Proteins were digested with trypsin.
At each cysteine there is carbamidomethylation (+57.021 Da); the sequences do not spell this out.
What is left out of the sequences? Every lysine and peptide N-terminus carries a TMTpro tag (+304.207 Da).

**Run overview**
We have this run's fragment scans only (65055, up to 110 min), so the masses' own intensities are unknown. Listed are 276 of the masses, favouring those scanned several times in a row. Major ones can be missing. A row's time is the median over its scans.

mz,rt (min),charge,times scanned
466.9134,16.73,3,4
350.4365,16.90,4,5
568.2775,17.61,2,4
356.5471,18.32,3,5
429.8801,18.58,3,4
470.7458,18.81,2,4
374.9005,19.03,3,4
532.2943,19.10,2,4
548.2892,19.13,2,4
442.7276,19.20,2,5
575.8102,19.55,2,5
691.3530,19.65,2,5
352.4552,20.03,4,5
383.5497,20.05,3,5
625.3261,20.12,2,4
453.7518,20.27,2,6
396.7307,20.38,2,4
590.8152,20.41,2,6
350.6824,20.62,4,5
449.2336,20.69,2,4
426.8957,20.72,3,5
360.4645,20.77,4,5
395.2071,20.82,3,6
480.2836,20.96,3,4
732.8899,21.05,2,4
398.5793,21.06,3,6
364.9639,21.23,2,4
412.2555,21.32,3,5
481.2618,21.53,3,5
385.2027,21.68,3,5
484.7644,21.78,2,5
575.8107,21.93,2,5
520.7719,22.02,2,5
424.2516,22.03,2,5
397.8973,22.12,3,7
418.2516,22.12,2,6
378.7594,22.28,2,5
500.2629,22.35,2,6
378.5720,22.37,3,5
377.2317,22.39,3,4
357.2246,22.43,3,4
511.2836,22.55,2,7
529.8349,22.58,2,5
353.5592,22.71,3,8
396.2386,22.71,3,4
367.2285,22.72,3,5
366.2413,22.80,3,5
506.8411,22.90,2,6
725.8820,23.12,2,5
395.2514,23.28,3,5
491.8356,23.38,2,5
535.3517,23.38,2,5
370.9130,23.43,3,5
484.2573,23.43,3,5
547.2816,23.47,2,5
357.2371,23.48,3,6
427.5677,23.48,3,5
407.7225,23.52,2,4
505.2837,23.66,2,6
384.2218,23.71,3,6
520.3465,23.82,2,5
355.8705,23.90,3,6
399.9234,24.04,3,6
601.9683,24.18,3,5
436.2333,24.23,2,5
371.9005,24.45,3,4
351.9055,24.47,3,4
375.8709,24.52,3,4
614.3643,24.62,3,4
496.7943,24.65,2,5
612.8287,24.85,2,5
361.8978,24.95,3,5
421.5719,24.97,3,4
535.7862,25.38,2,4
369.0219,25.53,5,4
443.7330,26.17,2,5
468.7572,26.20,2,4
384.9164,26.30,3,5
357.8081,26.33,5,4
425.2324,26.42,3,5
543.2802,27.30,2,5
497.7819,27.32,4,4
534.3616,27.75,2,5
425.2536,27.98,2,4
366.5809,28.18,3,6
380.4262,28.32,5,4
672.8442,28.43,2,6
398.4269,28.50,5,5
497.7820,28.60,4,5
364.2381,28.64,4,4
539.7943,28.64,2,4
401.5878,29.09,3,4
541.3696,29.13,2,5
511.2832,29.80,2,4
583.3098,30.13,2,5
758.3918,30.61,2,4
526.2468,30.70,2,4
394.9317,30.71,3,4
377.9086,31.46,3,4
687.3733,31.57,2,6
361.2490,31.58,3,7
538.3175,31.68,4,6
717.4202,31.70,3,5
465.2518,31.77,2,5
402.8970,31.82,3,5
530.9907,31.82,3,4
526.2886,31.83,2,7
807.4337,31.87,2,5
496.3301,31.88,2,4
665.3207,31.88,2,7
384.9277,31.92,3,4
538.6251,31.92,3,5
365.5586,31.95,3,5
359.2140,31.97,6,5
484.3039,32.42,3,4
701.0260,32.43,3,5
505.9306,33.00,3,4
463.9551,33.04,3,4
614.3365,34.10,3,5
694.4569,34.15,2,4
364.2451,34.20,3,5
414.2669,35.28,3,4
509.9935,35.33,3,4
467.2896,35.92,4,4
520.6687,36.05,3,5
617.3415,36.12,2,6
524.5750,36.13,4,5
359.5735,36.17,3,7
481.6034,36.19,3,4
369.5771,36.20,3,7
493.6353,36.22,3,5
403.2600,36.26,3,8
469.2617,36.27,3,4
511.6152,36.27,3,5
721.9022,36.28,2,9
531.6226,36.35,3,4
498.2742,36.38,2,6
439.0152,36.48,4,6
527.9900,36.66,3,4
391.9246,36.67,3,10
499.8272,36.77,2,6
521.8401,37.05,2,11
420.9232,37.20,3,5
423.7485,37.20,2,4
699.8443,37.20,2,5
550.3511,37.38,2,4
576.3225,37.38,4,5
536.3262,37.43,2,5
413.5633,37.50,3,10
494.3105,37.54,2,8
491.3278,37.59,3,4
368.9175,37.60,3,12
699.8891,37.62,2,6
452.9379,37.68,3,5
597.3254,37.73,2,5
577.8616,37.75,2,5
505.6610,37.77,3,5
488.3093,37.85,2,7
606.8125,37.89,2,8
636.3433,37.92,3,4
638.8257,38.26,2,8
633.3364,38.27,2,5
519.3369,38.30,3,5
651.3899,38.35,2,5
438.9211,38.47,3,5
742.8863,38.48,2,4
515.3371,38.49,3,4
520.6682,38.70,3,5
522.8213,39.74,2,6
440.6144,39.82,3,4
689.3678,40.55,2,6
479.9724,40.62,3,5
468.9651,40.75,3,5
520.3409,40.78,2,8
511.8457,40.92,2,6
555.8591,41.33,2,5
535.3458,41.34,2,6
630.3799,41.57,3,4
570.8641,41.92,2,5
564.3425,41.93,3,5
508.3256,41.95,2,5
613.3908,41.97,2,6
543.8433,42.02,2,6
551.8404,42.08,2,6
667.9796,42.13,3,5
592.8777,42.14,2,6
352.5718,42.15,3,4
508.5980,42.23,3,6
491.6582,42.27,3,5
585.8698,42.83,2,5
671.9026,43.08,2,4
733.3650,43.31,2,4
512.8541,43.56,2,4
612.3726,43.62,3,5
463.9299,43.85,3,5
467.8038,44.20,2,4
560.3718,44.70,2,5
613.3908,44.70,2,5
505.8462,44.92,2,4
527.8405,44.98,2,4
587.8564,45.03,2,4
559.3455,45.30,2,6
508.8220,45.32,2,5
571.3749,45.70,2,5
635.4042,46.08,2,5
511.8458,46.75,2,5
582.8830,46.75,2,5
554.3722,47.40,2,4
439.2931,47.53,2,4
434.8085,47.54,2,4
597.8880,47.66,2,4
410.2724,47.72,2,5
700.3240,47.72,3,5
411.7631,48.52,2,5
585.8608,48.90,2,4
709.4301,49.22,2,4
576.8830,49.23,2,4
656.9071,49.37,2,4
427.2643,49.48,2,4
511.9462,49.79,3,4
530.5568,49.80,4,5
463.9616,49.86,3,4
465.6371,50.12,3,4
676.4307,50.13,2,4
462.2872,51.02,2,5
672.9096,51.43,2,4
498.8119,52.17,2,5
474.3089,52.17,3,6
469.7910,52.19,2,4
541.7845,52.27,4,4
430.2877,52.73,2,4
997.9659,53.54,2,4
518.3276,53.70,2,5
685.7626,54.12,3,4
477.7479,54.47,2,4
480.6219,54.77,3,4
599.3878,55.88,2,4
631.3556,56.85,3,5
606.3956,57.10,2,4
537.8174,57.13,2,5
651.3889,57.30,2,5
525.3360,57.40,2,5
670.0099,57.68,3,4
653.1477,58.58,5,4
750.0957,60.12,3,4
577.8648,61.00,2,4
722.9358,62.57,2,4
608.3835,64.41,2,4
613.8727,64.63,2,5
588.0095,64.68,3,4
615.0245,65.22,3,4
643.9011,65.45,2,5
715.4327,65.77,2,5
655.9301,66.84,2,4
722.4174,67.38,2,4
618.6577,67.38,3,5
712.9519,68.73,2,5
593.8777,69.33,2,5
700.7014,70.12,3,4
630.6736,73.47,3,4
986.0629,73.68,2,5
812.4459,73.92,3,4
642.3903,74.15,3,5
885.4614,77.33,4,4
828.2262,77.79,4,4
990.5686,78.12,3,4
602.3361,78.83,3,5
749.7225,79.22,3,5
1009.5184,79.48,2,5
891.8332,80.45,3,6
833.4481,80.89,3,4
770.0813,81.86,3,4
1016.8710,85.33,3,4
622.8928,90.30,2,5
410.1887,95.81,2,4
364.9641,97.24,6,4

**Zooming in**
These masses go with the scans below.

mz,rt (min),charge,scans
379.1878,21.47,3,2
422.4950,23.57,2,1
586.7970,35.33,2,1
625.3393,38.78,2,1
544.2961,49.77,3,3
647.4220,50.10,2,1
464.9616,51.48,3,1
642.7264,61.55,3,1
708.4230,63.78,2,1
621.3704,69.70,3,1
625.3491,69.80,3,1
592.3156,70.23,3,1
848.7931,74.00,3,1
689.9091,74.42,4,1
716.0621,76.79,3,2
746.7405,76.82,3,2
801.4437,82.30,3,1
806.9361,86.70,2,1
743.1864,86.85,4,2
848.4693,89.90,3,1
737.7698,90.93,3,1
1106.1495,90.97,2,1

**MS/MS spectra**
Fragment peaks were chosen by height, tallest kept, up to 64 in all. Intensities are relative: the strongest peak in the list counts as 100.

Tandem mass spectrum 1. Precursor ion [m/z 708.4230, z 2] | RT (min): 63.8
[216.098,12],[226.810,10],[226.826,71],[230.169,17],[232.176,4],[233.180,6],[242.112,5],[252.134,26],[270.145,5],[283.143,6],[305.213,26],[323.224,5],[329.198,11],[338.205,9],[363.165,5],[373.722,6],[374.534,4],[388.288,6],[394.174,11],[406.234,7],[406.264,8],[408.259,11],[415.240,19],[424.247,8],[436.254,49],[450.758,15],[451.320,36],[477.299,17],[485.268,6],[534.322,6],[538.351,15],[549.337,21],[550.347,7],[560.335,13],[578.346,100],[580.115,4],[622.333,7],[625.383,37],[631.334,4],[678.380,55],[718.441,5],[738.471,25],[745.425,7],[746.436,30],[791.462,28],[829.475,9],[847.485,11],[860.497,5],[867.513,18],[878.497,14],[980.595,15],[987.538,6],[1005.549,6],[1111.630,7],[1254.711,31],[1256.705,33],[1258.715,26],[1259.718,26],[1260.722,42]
Match: MIEISSK
Confidence in the match: 0.99
Interpreted peaks: y1+ at 451.320, y2+ at 538.351, y3+ at 625.383, y4+ at 738.471, y5+ at 867.513, y6+ at 980.595, b1+ at 436.254, b2+ at 549.337, b3+ at 678.380, b4+ at 791.462, b5+ at 878.497, a1+ at 408.259, intact tag at 305.213

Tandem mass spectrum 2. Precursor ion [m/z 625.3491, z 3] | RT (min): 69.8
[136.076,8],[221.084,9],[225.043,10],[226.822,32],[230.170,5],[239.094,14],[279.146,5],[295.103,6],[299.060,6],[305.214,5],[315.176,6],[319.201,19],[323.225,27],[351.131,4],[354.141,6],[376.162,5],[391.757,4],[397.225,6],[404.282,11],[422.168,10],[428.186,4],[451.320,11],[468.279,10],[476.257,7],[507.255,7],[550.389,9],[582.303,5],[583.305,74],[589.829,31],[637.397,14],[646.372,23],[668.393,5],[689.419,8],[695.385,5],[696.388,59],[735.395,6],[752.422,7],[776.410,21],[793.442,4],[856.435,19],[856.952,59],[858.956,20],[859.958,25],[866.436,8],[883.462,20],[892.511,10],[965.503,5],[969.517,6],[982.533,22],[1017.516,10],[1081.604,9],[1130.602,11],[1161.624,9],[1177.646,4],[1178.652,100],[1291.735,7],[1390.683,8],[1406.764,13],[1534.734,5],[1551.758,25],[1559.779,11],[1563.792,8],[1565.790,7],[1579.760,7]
Match: unidentified

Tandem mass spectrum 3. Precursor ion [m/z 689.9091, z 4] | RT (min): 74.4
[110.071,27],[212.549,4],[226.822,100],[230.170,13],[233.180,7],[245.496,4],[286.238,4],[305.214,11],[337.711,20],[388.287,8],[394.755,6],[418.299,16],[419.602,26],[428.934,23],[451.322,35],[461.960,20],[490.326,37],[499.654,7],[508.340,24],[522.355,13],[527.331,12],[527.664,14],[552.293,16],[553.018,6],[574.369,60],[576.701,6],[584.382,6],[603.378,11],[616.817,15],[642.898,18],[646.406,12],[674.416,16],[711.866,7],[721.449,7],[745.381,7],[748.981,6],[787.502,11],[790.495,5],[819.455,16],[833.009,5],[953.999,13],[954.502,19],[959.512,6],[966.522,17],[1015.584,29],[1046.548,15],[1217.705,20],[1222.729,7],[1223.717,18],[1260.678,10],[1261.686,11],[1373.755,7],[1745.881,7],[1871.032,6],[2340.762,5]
Match: ELKPAHVITISSNEILLDR
Confidence in the match: 0.90
Interpreted peaks: y8+ at 959.512, y9+ at 1046.548, y11+ at 1260.678, y12+ at 1373.755, b3++ at 490.326, b5++ at 574.369, b6++ at 642.898, b6+++ at 428.934, b7+++ at 461.960, b8++ at 748.981, b8+++ at 499.654, b9-H2O++ at 790.495, imm H at 110.071, intact tag at 305.214, y11+ M+1 at 1261.686

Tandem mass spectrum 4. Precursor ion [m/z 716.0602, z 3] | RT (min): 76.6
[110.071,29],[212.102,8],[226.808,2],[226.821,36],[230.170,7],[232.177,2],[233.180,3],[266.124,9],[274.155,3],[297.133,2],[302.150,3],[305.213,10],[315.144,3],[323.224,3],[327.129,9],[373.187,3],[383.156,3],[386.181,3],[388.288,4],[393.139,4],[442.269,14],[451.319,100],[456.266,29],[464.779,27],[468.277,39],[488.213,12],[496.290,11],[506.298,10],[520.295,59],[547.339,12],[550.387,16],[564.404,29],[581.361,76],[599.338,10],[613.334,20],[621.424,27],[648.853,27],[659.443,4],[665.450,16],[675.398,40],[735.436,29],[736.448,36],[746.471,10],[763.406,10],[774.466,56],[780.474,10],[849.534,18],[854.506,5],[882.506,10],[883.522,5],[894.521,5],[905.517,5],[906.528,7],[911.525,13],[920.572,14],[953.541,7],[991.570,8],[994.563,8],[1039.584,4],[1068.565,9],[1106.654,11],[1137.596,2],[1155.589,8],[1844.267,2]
Match: YIPGFADSPNDTIK
Confidence in the match: 0.99
Interpreted peaks: y1+ at 451.319, y2+ at 564.404, y3+ at 665.450, y4+ at 780.474, y5+ at 894.521, y6+ at 991.570, y6++ at 496.290, b1+ at 468.277, b2+ at 581.361, b4+ at 735.436, b5+ at 882.506, b6+ at 953.541, b7+ at 1068.565, b8+ at 1155.589, b8-H2O+ at 1137.596, a5+ at 854.506, int. PGF at 302.150, int. PND at 327.129, int. PGFA at 373.187, int. PGFAD at 488.213, intact tag at 305.213
Probable co-eluting peptide: LEQVHQWAIDAVK (3+), giving b2+ at 547.339, y2+ at 550.387, y3+ at 621.424, b3+ at 675.398, y4+ at 736.448, b4+ at 774.466, y5+ at 849.534, b5+ at 911.525, y6+ at 920.572, b6+ at 1039.584, y7+ at 1106.654

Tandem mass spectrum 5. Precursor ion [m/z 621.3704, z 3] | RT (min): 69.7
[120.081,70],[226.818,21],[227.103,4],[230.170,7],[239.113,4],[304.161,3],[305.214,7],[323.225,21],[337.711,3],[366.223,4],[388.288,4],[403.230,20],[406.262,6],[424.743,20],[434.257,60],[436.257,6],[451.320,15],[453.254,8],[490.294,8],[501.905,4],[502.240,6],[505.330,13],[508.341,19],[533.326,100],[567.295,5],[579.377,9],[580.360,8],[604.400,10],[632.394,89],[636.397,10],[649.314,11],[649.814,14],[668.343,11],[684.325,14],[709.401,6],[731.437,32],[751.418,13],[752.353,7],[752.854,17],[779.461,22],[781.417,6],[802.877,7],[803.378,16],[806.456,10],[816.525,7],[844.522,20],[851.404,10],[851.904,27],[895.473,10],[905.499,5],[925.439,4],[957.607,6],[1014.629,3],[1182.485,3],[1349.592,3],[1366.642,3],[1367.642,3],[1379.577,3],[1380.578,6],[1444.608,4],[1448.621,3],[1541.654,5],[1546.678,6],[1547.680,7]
Match: GQLAGLIGPN(deam)GAGK
Confidence in the match: 0.99
Interpreted peaks: y1+ at 451.320, y2+ at 508.341, y3+ at 579.377, y4+ at 636.397, y6++ at 424.743, y7+ at 905.499, y7++ at 453.254, b2+ at 490.294, b5+ at 731.437, b6+ at 844.522, b7+ at 957.607, b8+ at 1014.629, a6+ at 816.525, intact tag at 305.214

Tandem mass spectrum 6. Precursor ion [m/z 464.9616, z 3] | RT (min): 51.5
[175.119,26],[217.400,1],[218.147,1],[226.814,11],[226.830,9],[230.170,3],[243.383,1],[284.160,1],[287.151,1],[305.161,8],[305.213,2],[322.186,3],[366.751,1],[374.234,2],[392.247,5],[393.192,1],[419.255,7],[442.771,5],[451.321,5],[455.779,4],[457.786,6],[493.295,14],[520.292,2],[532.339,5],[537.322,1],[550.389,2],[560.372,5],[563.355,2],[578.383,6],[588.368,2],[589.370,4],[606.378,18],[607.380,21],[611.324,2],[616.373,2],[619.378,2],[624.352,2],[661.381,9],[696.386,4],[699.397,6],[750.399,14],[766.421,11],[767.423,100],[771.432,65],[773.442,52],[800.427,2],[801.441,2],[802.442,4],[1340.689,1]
Match: NLEALPK
Confidence in the match: 0.85
Interpreted peaks: y1+ at 451.321, y4++ at 366.751, b1+ at 419.255, b2+ at 532.339, b3+ at 661.381, intact tag at 305.213

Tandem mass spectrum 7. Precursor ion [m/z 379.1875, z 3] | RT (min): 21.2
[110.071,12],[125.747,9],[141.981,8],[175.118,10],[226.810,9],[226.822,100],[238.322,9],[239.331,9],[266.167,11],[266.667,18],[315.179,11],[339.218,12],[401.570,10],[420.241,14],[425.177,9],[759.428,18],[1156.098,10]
Match: no peptide assigned

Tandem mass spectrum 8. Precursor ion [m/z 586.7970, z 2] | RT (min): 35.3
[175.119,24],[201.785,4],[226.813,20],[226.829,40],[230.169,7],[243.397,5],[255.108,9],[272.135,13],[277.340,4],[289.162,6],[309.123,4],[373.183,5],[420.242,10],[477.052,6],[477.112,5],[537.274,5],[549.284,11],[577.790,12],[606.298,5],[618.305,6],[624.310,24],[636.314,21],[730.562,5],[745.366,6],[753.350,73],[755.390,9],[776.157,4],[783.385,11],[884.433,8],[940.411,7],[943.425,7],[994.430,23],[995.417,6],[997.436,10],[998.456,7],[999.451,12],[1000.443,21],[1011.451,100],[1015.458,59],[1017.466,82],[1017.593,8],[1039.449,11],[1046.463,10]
Match: DESFTNR
Confidence in the match: 0.99
Interpreted peaks: y1+ at 175.119, y2+ at 289.162, y4+ at 537.274, y5+ at 624.310, y6+ at 753.350, b1+ at 420.242, b2+ at 549.284, b3+ at 636.314, b4+ at 783.385, b5+ at 884.433, y2-NH3+ at 272.135, y3-NH3+ at 373.183, y5-H2O+ at 606.298, b3-H2O+ at 618.305, a4+ at 755.390, precursor-H2O++ at 577.790

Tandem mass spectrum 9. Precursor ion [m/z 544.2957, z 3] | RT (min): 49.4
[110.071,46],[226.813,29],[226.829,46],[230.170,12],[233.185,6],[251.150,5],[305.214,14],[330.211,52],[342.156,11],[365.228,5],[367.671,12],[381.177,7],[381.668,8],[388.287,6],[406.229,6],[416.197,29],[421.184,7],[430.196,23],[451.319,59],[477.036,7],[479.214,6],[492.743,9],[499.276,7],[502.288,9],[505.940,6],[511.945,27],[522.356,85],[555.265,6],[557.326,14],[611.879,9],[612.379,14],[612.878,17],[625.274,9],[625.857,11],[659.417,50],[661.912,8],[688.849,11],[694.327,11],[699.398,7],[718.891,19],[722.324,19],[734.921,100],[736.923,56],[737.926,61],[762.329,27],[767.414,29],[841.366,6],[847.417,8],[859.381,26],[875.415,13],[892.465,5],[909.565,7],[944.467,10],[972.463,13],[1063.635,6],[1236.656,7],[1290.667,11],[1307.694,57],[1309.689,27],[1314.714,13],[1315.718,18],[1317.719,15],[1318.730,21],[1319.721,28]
Match: no peptide assigned

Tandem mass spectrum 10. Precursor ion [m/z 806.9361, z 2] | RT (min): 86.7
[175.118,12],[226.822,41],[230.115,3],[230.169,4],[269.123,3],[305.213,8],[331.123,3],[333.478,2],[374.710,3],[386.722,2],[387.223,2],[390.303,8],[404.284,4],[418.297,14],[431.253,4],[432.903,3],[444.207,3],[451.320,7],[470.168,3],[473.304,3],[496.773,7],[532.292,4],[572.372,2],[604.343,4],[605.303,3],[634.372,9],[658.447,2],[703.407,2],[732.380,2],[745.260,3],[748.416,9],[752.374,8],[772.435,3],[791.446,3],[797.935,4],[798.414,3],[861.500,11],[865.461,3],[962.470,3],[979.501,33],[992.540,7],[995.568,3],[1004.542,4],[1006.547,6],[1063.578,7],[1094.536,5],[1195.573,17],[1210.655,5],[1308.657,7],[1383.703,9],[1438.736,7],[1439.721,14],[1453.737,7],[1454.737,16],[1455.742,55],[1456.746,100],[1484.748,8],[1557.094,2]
Match: LTDNLMAFVER
Confidence in the match: 0.99
Interpreted peaks: y1+ at 175.118, y6+ at 752.374, y7+ at 865.461, y8+ at 979.501, y9+ at 1094.536, y10+ at 1195.573, b1+ at 418.297, b3+ at 634.372, b4+ at 748.416, b5+ at 861.500, b6+ at 992.540, b7+ at 1063.578, b8+ at 1210.655, y4-H2O+ at 532.292, y8-NH3+ at 962.470, a1+ at 390.303, precursor-H2O++ at 797.935, precursor-NH3++ at 798.414, int. TDN at 331.123, int. TDNL at 444.207, intact tag at 305.213

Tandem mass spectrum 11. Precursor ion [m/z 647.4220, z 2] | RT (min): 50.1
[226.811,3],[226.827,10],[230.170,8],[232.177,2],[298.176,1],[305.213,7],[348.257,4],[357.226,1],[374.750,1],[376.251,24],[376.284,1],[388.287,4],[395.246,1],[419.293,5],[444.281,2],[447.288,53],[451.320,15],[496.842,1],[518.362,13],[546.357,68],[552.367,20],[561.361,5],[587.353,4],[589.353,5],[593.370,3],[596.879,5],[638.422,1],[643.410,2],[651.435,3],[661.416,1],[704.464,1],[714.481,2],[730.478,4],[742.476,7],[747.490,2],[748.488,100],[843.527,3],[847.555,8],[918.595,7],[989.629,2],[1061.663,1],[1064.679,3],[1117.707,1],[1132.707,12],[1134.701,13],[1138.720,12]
Match: AAVPVTK
Confidence in the match: 0.99
Interpreted peaks: y1+ at 451.320, y2+ at 552.367, y3+ at 651.435, y4+ at 748.488, y4++ at 374.750, y5+ at 847.555, y6+ at 918.595, b1+ at 376.251, b2+ at 447.288, b3+ at 546.357, b4+ at 643.410, b5+ at 742.476, b6+ at 843.527, y4-H2O+ at 730.478, a1+ at 348.257, a2+ at 419.293, a3+ at 518.362, a5+ at 714.481, precursor-H2O++ at 638.422, int. PVT at 298.176, intact tag at 305.213

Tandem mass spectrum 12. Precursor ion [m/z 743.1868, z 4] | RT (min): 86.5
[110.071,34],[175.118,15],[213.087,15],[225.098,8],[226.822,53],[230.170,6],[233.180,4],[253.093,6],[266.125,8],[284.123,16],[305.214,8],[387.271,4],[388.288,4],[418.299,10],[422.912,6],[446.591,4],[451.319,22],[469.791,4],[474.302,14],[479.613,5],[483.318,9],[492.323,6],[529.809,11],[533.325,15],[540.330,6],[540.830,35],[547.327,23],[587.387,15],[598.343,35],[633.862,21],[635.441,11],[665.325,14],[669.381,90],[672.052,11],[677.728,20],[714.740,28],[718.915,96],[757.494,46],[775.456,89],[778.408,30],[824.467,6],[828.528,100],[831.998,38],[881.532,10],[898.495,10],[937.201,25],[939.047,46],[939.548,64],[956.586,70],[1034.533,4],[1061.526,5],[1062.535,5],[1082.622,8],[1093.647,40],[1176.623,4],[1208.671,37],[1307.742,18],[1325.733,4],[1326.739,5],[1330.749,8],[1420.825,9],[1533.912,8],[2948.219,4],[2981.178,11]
Match: LDKN(deam)DAAVLLVDHQAGLLSLVR
Confidence in the match: 0.99
Interpreted peaks: y1+ at 175.118, y3+ at 387.271, y4+ at 474.302, y5+ at 587.387, y7+ at 757.494, y8+ at 828.528, y9+ at 956.586, y10+ at 1093.647, y10++ at 547.327, y11+ at 1208.671, y12+ at 1307.742, y13+ at 1420.825, y14+ at 1533.912, b1+ at 418.299, b2+ at 533.325, b3++ at 483.318, b4++ at 540.830, b5++ at 598.343, b6++ at 633.862, b7++ at 669.381, b8++ at 718.915, b9++ at 775.456, b10++ at 831.998, b11++ at 881.532, b12++ at 939.047, b13+++ at 672.052, b14+++ at 714.740, y9-H2O++ at 469.791, int. DH-CO at 225.098, int. DH at 253.093, int. HQ at 266.125, imm H at 110.071, intact tag at 305.214, b12++ M+1 at 939.548

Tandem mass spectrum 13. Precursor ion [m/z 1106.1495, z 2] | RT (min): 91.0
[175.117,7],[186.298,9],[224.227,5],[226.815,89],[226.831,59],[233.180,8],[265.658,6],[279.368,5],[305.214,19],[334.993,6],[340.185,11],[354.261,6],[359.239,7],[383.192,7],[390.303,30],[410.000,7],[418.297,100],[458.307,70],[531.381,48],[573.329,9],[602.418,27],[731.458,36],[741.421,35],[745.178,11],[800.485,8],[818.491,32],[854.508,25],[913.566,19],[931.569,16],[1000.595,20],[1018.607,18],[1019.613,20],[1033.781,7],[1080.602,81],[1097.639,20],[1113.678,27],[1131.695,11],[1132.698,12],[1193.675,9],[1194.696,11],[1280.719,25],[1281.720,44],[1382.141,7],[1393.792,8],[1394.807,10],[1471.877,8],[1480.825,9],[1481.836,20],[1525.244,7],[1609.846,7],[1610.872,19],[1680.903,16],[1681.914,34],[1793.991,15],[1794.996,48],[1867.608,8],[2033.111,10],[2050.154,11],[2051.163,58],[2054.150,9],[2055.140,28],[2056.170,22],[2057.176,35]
Match: IIAESISLPEIPADVLAR
Confidence in the match: 0.99
Interpreted peaks: y1+ at 175.117, y3+ at 359.239, y4+ at 458.307, y5+ at 573.329, y7+ at 741.421, y8+ at 854.508, y10+ at 1080.602, y11+ at 1193.675, y12+ at 1280.719, y13+ at 1393.792, y14+ at 1480.825, y16+ at 1680.903, y17+ at 1793.991, b1+ at 418.297, b2+ at 531.381, b3+ at 602.418, b4+ at 731.458, b5+ at 818.491, b6+ at 931.569, b7+ at 1018.607, b8+ at 1131.695, b5-H2O+ at 800.485, b6-H2O+ at 913.566, b7-H2O+ at 1000.595, b8-H2O+ at 1113.678, a1+ at 390.303, precursor-NH3++ at 1097.639, int. LPE at 340.185, int. PADV at 383.192, intact tag at 305.214, b7+ M+1 at 1019.613, b8+ M+1 at 1132.698, y13+ M+1 at 1394.807

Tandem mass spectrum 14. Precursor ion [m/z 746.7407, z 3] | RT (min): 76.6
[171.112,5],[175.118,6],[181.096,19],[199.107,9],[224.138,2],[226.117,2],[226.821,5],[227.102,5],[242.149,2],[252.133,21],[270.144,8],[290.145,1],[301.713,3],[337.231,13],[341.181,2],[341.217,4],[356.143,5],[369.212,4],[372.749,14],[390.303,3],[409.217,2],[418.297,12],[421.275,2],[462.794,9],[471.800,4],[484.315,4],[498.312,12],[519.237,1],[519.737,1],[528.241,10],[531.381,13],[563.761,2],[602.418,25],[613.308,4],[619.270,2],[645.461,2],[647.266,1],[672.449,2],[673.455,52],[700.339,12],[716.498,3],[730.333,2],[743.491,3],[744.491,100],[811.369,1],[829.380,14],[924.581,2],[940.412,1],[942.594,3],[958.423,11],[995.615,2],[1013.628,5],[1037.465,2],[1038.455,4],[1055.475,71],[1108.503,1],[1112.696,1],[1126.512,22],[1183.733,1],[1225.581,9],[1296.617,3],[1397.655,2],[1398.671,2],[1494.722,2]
Match: LIAAAPTAVAPEESGFYAR
Confidence in the match: 0.99
Interpreted peaks: y1+ at 175.118, y3+ at 409.217, y5+ at 613.308, y6+ at 700.339, y7+ at 829.380, y8+ at 958.423, y9+ at 1055.475, y9++ at 528.241, y10+ at 1126.512, y10++ at 563.761, y11+ at 1225.581, y12+ at 1296.617, y13+ at 1397.655, y14+ at 1494.722, b1+ at 418.297, b2+ at 531.381, b3+ at 602.418, b4+ at 673.455, b5+ at 744.491, b7+ at 942.594, b8+ at 1013.628, b9+ at 1112.696, b10+ at 1183.733, y7-H2O+ at 811.369, y8-H2O+ at 940.412, y9-H2O+ at 1037.465, y9-NH3+ at 1038.455, y9-H2O++ at 519.237, y10-H2O+ at 1108.503, b7-H2O+ at 924.581, b8-H2O+ at 995.615, a1+ at 390.303, a4+ at 645.461, a5+ at 716.498, int. AV at 171.112, int. PT-H2O at 181.096, int. PT at 199.107, int. PE at 227.102, int. AVA at 242.149, int. APT-H2O at 252.133, int. APT at 270.144, int. AAPT at 341.181, int. PEE at 356.143, int. PTAV at 369.212, int. PEESGF at 647.266, y9-H2O++ M+1 at 519.737

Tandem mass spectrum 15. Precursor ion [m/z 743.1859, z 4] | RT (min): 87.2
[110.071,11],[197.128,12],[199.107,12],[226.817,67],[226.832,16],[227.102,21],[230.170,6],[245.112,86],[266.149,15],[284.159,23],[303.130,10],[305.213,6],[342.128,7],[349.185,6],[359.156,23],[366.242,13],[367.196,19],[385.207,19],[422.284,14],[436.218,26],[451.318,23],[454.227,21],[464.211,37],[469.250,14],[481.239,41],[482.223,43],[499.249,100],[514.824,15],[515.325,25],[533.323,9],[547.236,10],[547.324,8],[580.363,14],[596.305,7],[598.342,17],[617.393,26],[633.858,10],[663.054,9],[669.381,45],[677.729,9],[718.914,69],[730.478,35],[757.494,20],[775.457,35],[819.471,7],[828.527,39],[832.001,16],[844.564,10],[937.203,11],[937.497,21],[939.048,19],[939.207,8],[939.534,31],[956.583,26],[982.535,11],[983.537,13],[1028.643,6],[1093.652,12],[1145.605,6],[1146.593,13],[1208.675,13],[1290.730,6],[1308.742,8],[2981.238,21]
The same precursor as scan 12. Recurring here: that scan's b10++, b12++, y7+, y8+, y9+, y10+, y10++ and y11+.
Match: LDKN(deam)DAAVLLVDHQAGLLSLVR
Confidence in the match: 0.95
Interpreted peaks: y7+ at 757.494, y8+ at 828.527, y9+ at 956.583, y10+ at 1093.652, y10++ at 547.324, y11+ at 1208.675, b2+ at 533.323, b5++ at 598.342, b6++ at 633.858, b7++ at 669.381, b8++ at 718.914, b9++ at 775.457, b10++ at 832.001, b12++ at 939.048, y12-NH3+ at 1290.730, imm H at 110.071, intact tag at 305.213

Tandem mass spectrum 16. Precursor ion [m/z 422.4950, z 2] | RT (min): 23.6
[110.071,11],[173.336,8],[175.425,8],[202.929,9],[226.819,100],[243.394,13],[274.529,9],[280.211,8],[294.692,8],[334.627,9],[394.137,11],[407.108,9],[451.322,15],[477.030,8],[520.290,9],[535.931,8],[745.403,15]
Match: no reliable match

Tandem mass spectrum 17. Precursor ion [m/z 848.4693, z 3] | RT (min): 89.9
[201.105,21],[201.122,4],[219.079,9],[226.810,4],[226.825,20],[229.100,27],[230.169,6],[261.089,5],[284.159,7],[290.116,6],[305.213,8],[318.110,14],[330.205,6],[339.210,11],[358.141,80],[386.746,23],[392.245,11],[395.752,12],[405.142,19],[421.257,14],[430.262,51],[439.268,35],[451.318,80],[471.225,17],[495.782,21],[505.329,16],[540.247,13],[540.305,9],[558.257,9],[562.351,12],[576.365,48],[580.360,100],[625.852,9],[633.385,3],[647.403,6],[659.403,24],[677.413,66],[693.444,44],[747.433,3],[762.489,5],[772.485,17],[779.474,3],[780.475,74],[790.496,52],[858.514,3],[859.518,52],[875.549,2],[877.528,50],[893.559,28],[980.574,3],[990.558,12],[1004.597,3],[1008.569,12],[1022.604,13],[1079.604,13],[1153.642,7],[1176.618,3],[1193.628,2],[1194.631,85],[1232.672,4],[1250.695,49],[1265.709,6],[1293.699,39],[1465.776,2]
Match: SLATLSMADVPMELSLEK
Confidence in the match: 0.99
Interpreted peaks: y1+ at 451.318, y2+ at 580.360, y3+ at 693.444, y4+ at 780.475, y5+ at 893.559, y6+ at 1022.604, y7+ at 1153.642, y8+ at 1250.695, y8++ at 625.852, b1+ at 392.245, b2+ at 505.329, b3+ at 576.365, b4+ at 677.413, b5+ at 790.496, b6+ at 877.528, b7+ at 1008.569, b8+ at 1079.604, b9+ at 1194.631, b10+ at 1293.699, y2-H2O+ at 562.351, y5-H2O+ at 875.549, y6-H2O+ at 1004.597, b4-H2O+ at 659.403, b5-H2O+ at 772.485, b6-H2O+ at 859.518, b7-H2O+ at 990.558, b9-H2O+ at 1176.618, a7+ at 980.574, a10+ at 1265.709, int. PM-CO at 201.105, int. LS at 201.122, int. SM at 219.079, int. PM at 229.100, int. ME at 261.089, int. SMA at 290.116, int. MAD at 318.110, int. PME at 358.141, int. SMAD at 405.142, int. PMEL at 471.225, int. PMELS at 558.257, intact tag at 305.213

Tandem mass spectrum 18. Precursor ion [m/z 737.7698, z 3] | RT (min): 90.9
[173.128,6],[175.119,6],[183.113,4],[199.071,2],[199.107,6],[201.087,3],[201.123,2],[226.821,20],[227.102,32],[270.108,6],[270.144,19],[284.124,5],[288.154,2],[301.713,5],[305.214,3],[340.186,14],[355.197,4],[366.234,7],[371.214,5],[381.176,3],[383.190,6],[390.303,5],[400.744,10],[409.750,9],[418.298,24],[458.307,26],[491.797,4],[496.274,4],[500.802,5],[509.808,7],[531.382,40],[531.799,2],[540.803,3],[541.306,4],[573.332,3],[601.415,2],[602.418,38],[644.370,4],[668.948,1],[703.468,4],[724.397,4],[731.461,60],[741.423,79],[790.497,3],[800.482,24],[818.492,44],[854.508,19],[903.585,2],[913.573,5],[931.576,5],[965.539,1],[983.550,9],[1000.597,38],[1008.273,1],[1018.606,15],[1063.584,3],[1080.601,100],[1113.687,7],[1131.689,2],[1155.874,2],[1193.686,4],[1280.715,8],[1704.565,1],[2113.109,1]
Same neutral mass as scan 13, at another charge and at about the same time. The peaks in common include scan 13's y1+, y4+, y5+, y7+, y8+, y10+, y11+ and y12+.
Match: IIAESISLPEIPADVLAR
Confidence in the match: 0.99
Interpreted peaks: y1+ at 175.119, y4+ at 458.307, y5+ at 573.332, y6+ at 644.370, y7+ at 741.423, y7++ at 371.214, y8+ at 854.508, y9+ at 983.550, y10+ at 1080.601, y10++ at 540.803, y11+ at 1193.686, y12+ at 1280.715, b1+ at 418.298, b2+ at 531.382, b3+ at 602.418, b4+ at 731.461, b5+ at 818.492, b6+ at 931.576, b7+ at 1018.606, b8+ at 1131.689, y7-NH3+ at 724.397, y9-H2O+ at 965.539, y10-NH3+ at 1063.584, y10-H2O++ at 531.799, b5-H2O+ at 800.482, b6-H2O+ at 913.573, b7-H2O+ at 1000.597, b8-H2O+ at 1113.687, a1+ at 390.303, a4+ at 703.468, a5+ at 790.497, a6+ at 903.585, int. SI-CO at 173.128, int. SI-H2O at 183.113, int. PE-CO at 199.107, int. AE at 201.087, int. SI at 201.123, int. PE at 227.102, int. SIS-H2O at 270.144, int. PAD at 284.124, int. SIS at 288.154, int. LPE at 340.186, int. PADV at 383.190, int. PADVL at 496.274, intact tag at 305.214, y10++ M+1 at 541.306

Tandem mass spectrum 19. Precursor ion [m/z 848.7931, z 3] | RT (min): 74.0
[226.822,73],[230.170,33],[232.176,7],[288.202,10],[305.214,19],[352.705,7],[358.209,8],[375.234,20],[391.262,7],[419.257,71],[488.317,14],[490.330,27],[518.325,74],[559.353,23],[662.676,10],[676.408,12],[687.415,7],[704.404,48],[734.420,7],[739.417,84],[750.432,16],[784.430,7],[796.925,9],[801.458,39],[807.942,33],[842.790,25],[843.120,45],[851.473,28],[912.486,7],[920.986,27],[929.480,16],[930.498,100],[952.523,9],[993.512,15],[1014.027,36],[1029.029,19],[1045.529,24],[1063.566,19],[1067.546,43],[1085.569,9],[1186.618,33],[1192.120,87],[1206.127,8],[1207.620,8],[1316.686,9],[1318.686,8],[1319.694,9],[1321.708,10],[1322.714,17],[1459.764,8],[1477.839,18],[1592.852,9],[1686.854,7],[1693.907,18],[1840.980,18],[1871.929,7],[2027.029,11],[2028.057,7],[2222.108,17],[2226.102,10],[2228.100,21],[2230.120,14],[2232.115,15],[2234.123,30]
Match: NVWFTDKDENQALSLR
Confidence in the match: 0.99
Interpreted peaks: y2+ at 288.202, y3+ at 375.234, y4+ at 488.317, y5+ at 559.353, y6+ at 687.415, y7+ at 801.458, y8+ at 930.498, y9+ at 1045.529, y10+ at 1477.839, y10++ at 739.417, y11+ at 1592.852, y11++ at 796.925, y12+ at 1693.907, y13+ at 1840.980, y13++ at 920.986, y14+ at 2027.029, y14++ at 1014.027, y15++ at 1063.566, b1+ at 419.257, b2+ at 518.325, b3+ at 704.404, b4+ at 851.473, b5+ at 952.523, b6+ at 1067.546, b7++ at 750.432, b8++ at 807.942, b10++ at 929.480, b11++ at 993.512, b12++ at 1029.029, b13++ at 1085.569, y3-NH3+ at 358.209, y7-NH3+ at 784.430, y8-H2O+ at 912.486, a1+ at 391.262, a2+ at 490.330, a3+ at 676.408, precursor-H2O+++ at 842.790, precursor-NH3+++ at 843.120, intact tag at 305.214

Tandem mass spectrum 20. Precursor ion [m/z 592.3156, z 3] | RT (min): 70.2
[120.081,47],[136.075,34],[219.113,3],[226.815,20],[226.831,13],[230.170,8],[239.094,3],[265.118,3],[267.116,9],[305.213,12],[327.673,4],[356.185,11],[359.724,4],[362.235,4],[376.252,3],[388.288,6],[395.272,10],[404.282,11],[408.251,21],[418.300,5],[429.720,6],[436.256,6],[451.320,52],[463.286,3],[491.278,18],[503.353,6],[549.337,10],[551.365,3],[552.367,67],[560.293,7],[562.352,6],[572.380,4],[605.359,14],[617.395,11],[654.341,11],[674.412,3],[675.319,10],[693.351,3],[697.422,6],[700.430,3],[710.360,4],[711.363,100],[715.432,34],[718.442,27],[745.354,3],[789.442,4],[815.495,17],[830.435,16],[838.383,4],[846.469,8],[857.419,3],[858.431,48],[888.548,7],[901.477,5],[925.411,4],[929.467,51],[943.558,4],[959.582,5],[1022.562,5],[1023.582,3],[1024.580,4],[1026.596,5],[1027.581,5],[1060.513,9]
Match: GEYGFAMYTK
Confidence in the match: 0.99
Interpreted peaks: y1+ at 451.320, y2+ at 552.367, y3+ at 715.432, y4+ at 846.469, b1+ at 362.235, b2+ at 491.278, b3+ at 654.341, b4+ at 711.363, b5+ at 858.431, b6+ at 929.467, b7+ at 1060.513, y3-H2O+ at 697.422, b4-H2O+ at 693.351, a2+ at 463.286, a5+ at 830.435, a6+ at 901.477, int. FA at 219.113, int. YT at 265.118, imm F at 120.081, imm Y at 136.075, intact tag at 305.213

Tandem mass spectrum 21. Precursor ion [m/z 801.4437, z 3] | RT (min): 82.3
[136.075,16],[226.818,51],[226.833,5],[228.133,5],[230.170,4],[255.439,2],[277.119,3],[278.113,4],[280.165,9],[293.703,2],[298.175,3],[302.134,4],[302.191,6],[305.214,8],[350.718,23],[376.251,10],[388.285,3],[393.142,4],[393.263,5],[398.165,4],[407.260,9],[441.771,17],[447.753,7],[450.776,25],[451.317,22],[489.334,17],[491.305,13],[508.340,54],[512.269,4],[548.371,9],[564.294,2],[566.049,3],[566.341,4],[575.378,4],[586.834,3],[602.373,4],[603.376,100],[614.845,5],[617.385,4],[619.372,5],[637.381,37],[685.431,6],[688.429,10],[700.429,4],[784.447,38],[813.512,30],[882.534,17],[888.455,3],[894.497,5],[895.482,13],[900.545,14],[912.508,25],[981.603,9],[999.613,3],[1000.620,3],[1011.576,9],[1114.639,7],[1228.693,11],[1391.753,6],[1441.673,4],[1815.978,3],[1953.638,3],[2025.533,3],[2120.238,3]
Match: ALNPLSVDGGYVQFEGK
Confidence in the match: 0.99
Interpreted peaks: y1+ at 451.317, y2+ at 508.340, y3+ at 637.381, y4+ at 784.447, y5+ at 912.508, y6+ at 1011.576, b1+ at 376.251, b2+ at 489.334, b3+ at 603.376, b4+ at 700.429, b5+ at 813.512, b6+ at 900.545, b7+ at 999.613, b8+ at 1114.639, b11+ at 1391.753, y3-H2O+ at 619.372, y5-H2O+ at 894.497, y5-NH3+ at 895.482, y5-H2O++ at 447.753, b6-H2O+ at 882.534, b7-H2O+ at 981.603, a3+ at 575.378, int. LN at 228.133, int. FE at 277.119, int. GGY at 278.113, int. PLS-H2O at 280.165, int. PLS at 298.175, int. SVD at 302.134, int. DGGY at 393.142, int. PLSVD at 512.269, imm Y at 136.075, intact tag at 305.214, b7+ M+1 at 1000.620

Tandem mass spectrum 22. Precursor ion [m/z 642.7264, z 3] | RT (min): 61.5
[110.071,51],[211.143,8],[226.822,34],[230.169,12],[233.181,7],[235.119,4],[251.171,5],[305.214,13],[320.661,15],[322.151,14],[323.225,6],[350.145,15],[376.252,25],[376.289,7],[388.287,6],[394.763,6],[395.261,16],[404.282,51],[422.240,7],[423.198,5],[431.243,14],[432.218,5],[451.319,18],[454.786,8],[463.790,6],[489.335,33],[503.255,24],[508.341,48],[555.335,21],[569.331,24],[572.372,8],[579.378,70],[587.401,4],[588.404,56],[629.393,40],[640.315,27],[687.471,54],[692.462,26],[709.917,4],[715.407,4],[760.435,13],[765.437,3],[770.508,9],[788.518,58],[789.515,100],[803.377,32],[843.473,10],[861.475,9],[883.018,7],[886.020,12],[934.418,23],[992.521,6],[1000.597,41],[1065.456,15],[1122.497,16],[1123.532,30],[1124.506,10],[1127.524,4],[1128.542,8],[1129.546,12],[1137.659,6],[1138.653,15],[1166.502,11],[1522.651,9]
Match: AIVVTPDHPLAGK
Confidence in the match: 0.99
Interpreted peaks: y1+ at 451.319, y2+ at 508.341, y3+ at 579.378, y4+ at 692.462, y5+ at 789.515, y5++ at 395.261, y6++ at 463.790, y8+ at 1138.653, b1+ at 376.252, b2+ at 489.335, b3+ at 588.404, b4+ at 687.471, b5+ at 788.518, b7+ at 1000.597, b8+ at 1137.659, b8++ at 569.331, b11++ at 709.917, b5-H2O+ at 770.508, int. PL at 211.143, int. HP at 235.119, int. PDH at 350.145, imm H at 110.071, intact tag at 305.214
Probable co-eluting peptide: VPAGMTMMYHAQER (3+), giving y3+ at 432.218, y4+ at 503.255, b3+ at 572.372, b4+ at 629.393, y5+ at 640.315, b5+ at 760.435, y6+ at 803.377, y7+ at 934.418, b7+ at 992.521, y8+ at 1065.456, y9+ at 1166.502, y13+ at 1522.651

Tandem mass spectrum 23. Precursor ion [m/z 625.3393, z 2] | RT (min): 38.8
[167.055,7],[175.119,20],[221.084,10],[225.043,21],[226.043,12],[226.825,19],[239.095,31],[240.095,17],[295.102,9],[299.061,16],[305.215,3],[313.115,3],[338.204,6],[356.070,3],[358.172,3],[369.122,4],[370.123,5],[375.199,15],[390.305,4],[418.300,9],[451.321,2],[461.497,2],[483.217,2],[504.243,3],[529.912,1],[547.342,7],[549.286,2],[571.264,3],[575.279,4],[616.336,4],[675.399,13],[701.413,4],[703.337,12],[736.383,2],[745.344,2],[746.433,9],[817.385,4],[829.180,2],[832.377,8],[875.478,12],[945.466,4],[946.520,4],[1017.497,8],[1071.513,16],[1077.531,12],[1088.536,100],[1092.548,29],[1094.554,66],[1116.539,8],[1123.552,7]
Match: LEQAEAER
Confidence in the match: 0.99
Interpreted peaks: y1+ at 175.119, y3+ at 375.199, y4+ at 504.243, y5+ at 575.279, y6+ at 703.337, y7+ at 832.377, b1+ at 418.300, b2+ at 547.342, b3+ at 675.399, b4+ at 746.433, b5+ at 875.478, b6+ at 946.520, y3-NH3+ at 358.172, a1+ at 390.305, precursor-H2O++ at 616.336, intact tag at 305.215

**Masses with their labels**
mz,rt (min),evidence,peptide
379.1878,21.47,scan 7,unlabelled
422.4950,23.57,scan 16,unlabelled
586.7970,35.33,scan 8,DESFTNR
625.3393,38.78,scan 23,LEQAEAER
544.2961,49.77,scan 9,unlabelled
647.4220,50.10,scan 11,AAVPVTK
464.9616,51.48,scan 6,NLEALPK
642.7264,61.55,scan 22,AIVVTPDHPLAGK
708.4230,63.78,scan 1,MIEISSK
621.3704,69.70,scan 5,GQLAGLIGPN(deam)GAGK
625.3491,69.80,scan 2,unlabelled
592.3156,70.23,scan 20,GEYGFAMYTK
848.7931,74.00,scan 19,NVWFTDKDENQALSLR
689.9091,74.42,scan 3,ELKPAHVITISSNEILLDR
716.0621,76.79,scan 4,YIPGFADSPNDTIK
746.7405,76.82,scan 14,LIAAAPTAVAPEESGFYAR
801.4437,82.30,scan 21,ALNPLSVDGGYVQFEGK
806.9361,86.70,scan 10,LTDNLMAFVER
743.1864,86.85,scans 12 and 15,LDKN(deam)DAAVLLVDHQAGLLSLVR
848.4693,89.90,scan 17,SLATLSMADVPMELSLEK
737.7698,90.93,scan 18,IIAESISLPEIPADVLAR
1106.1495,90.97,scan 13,IIAESISLPEIPADVLAR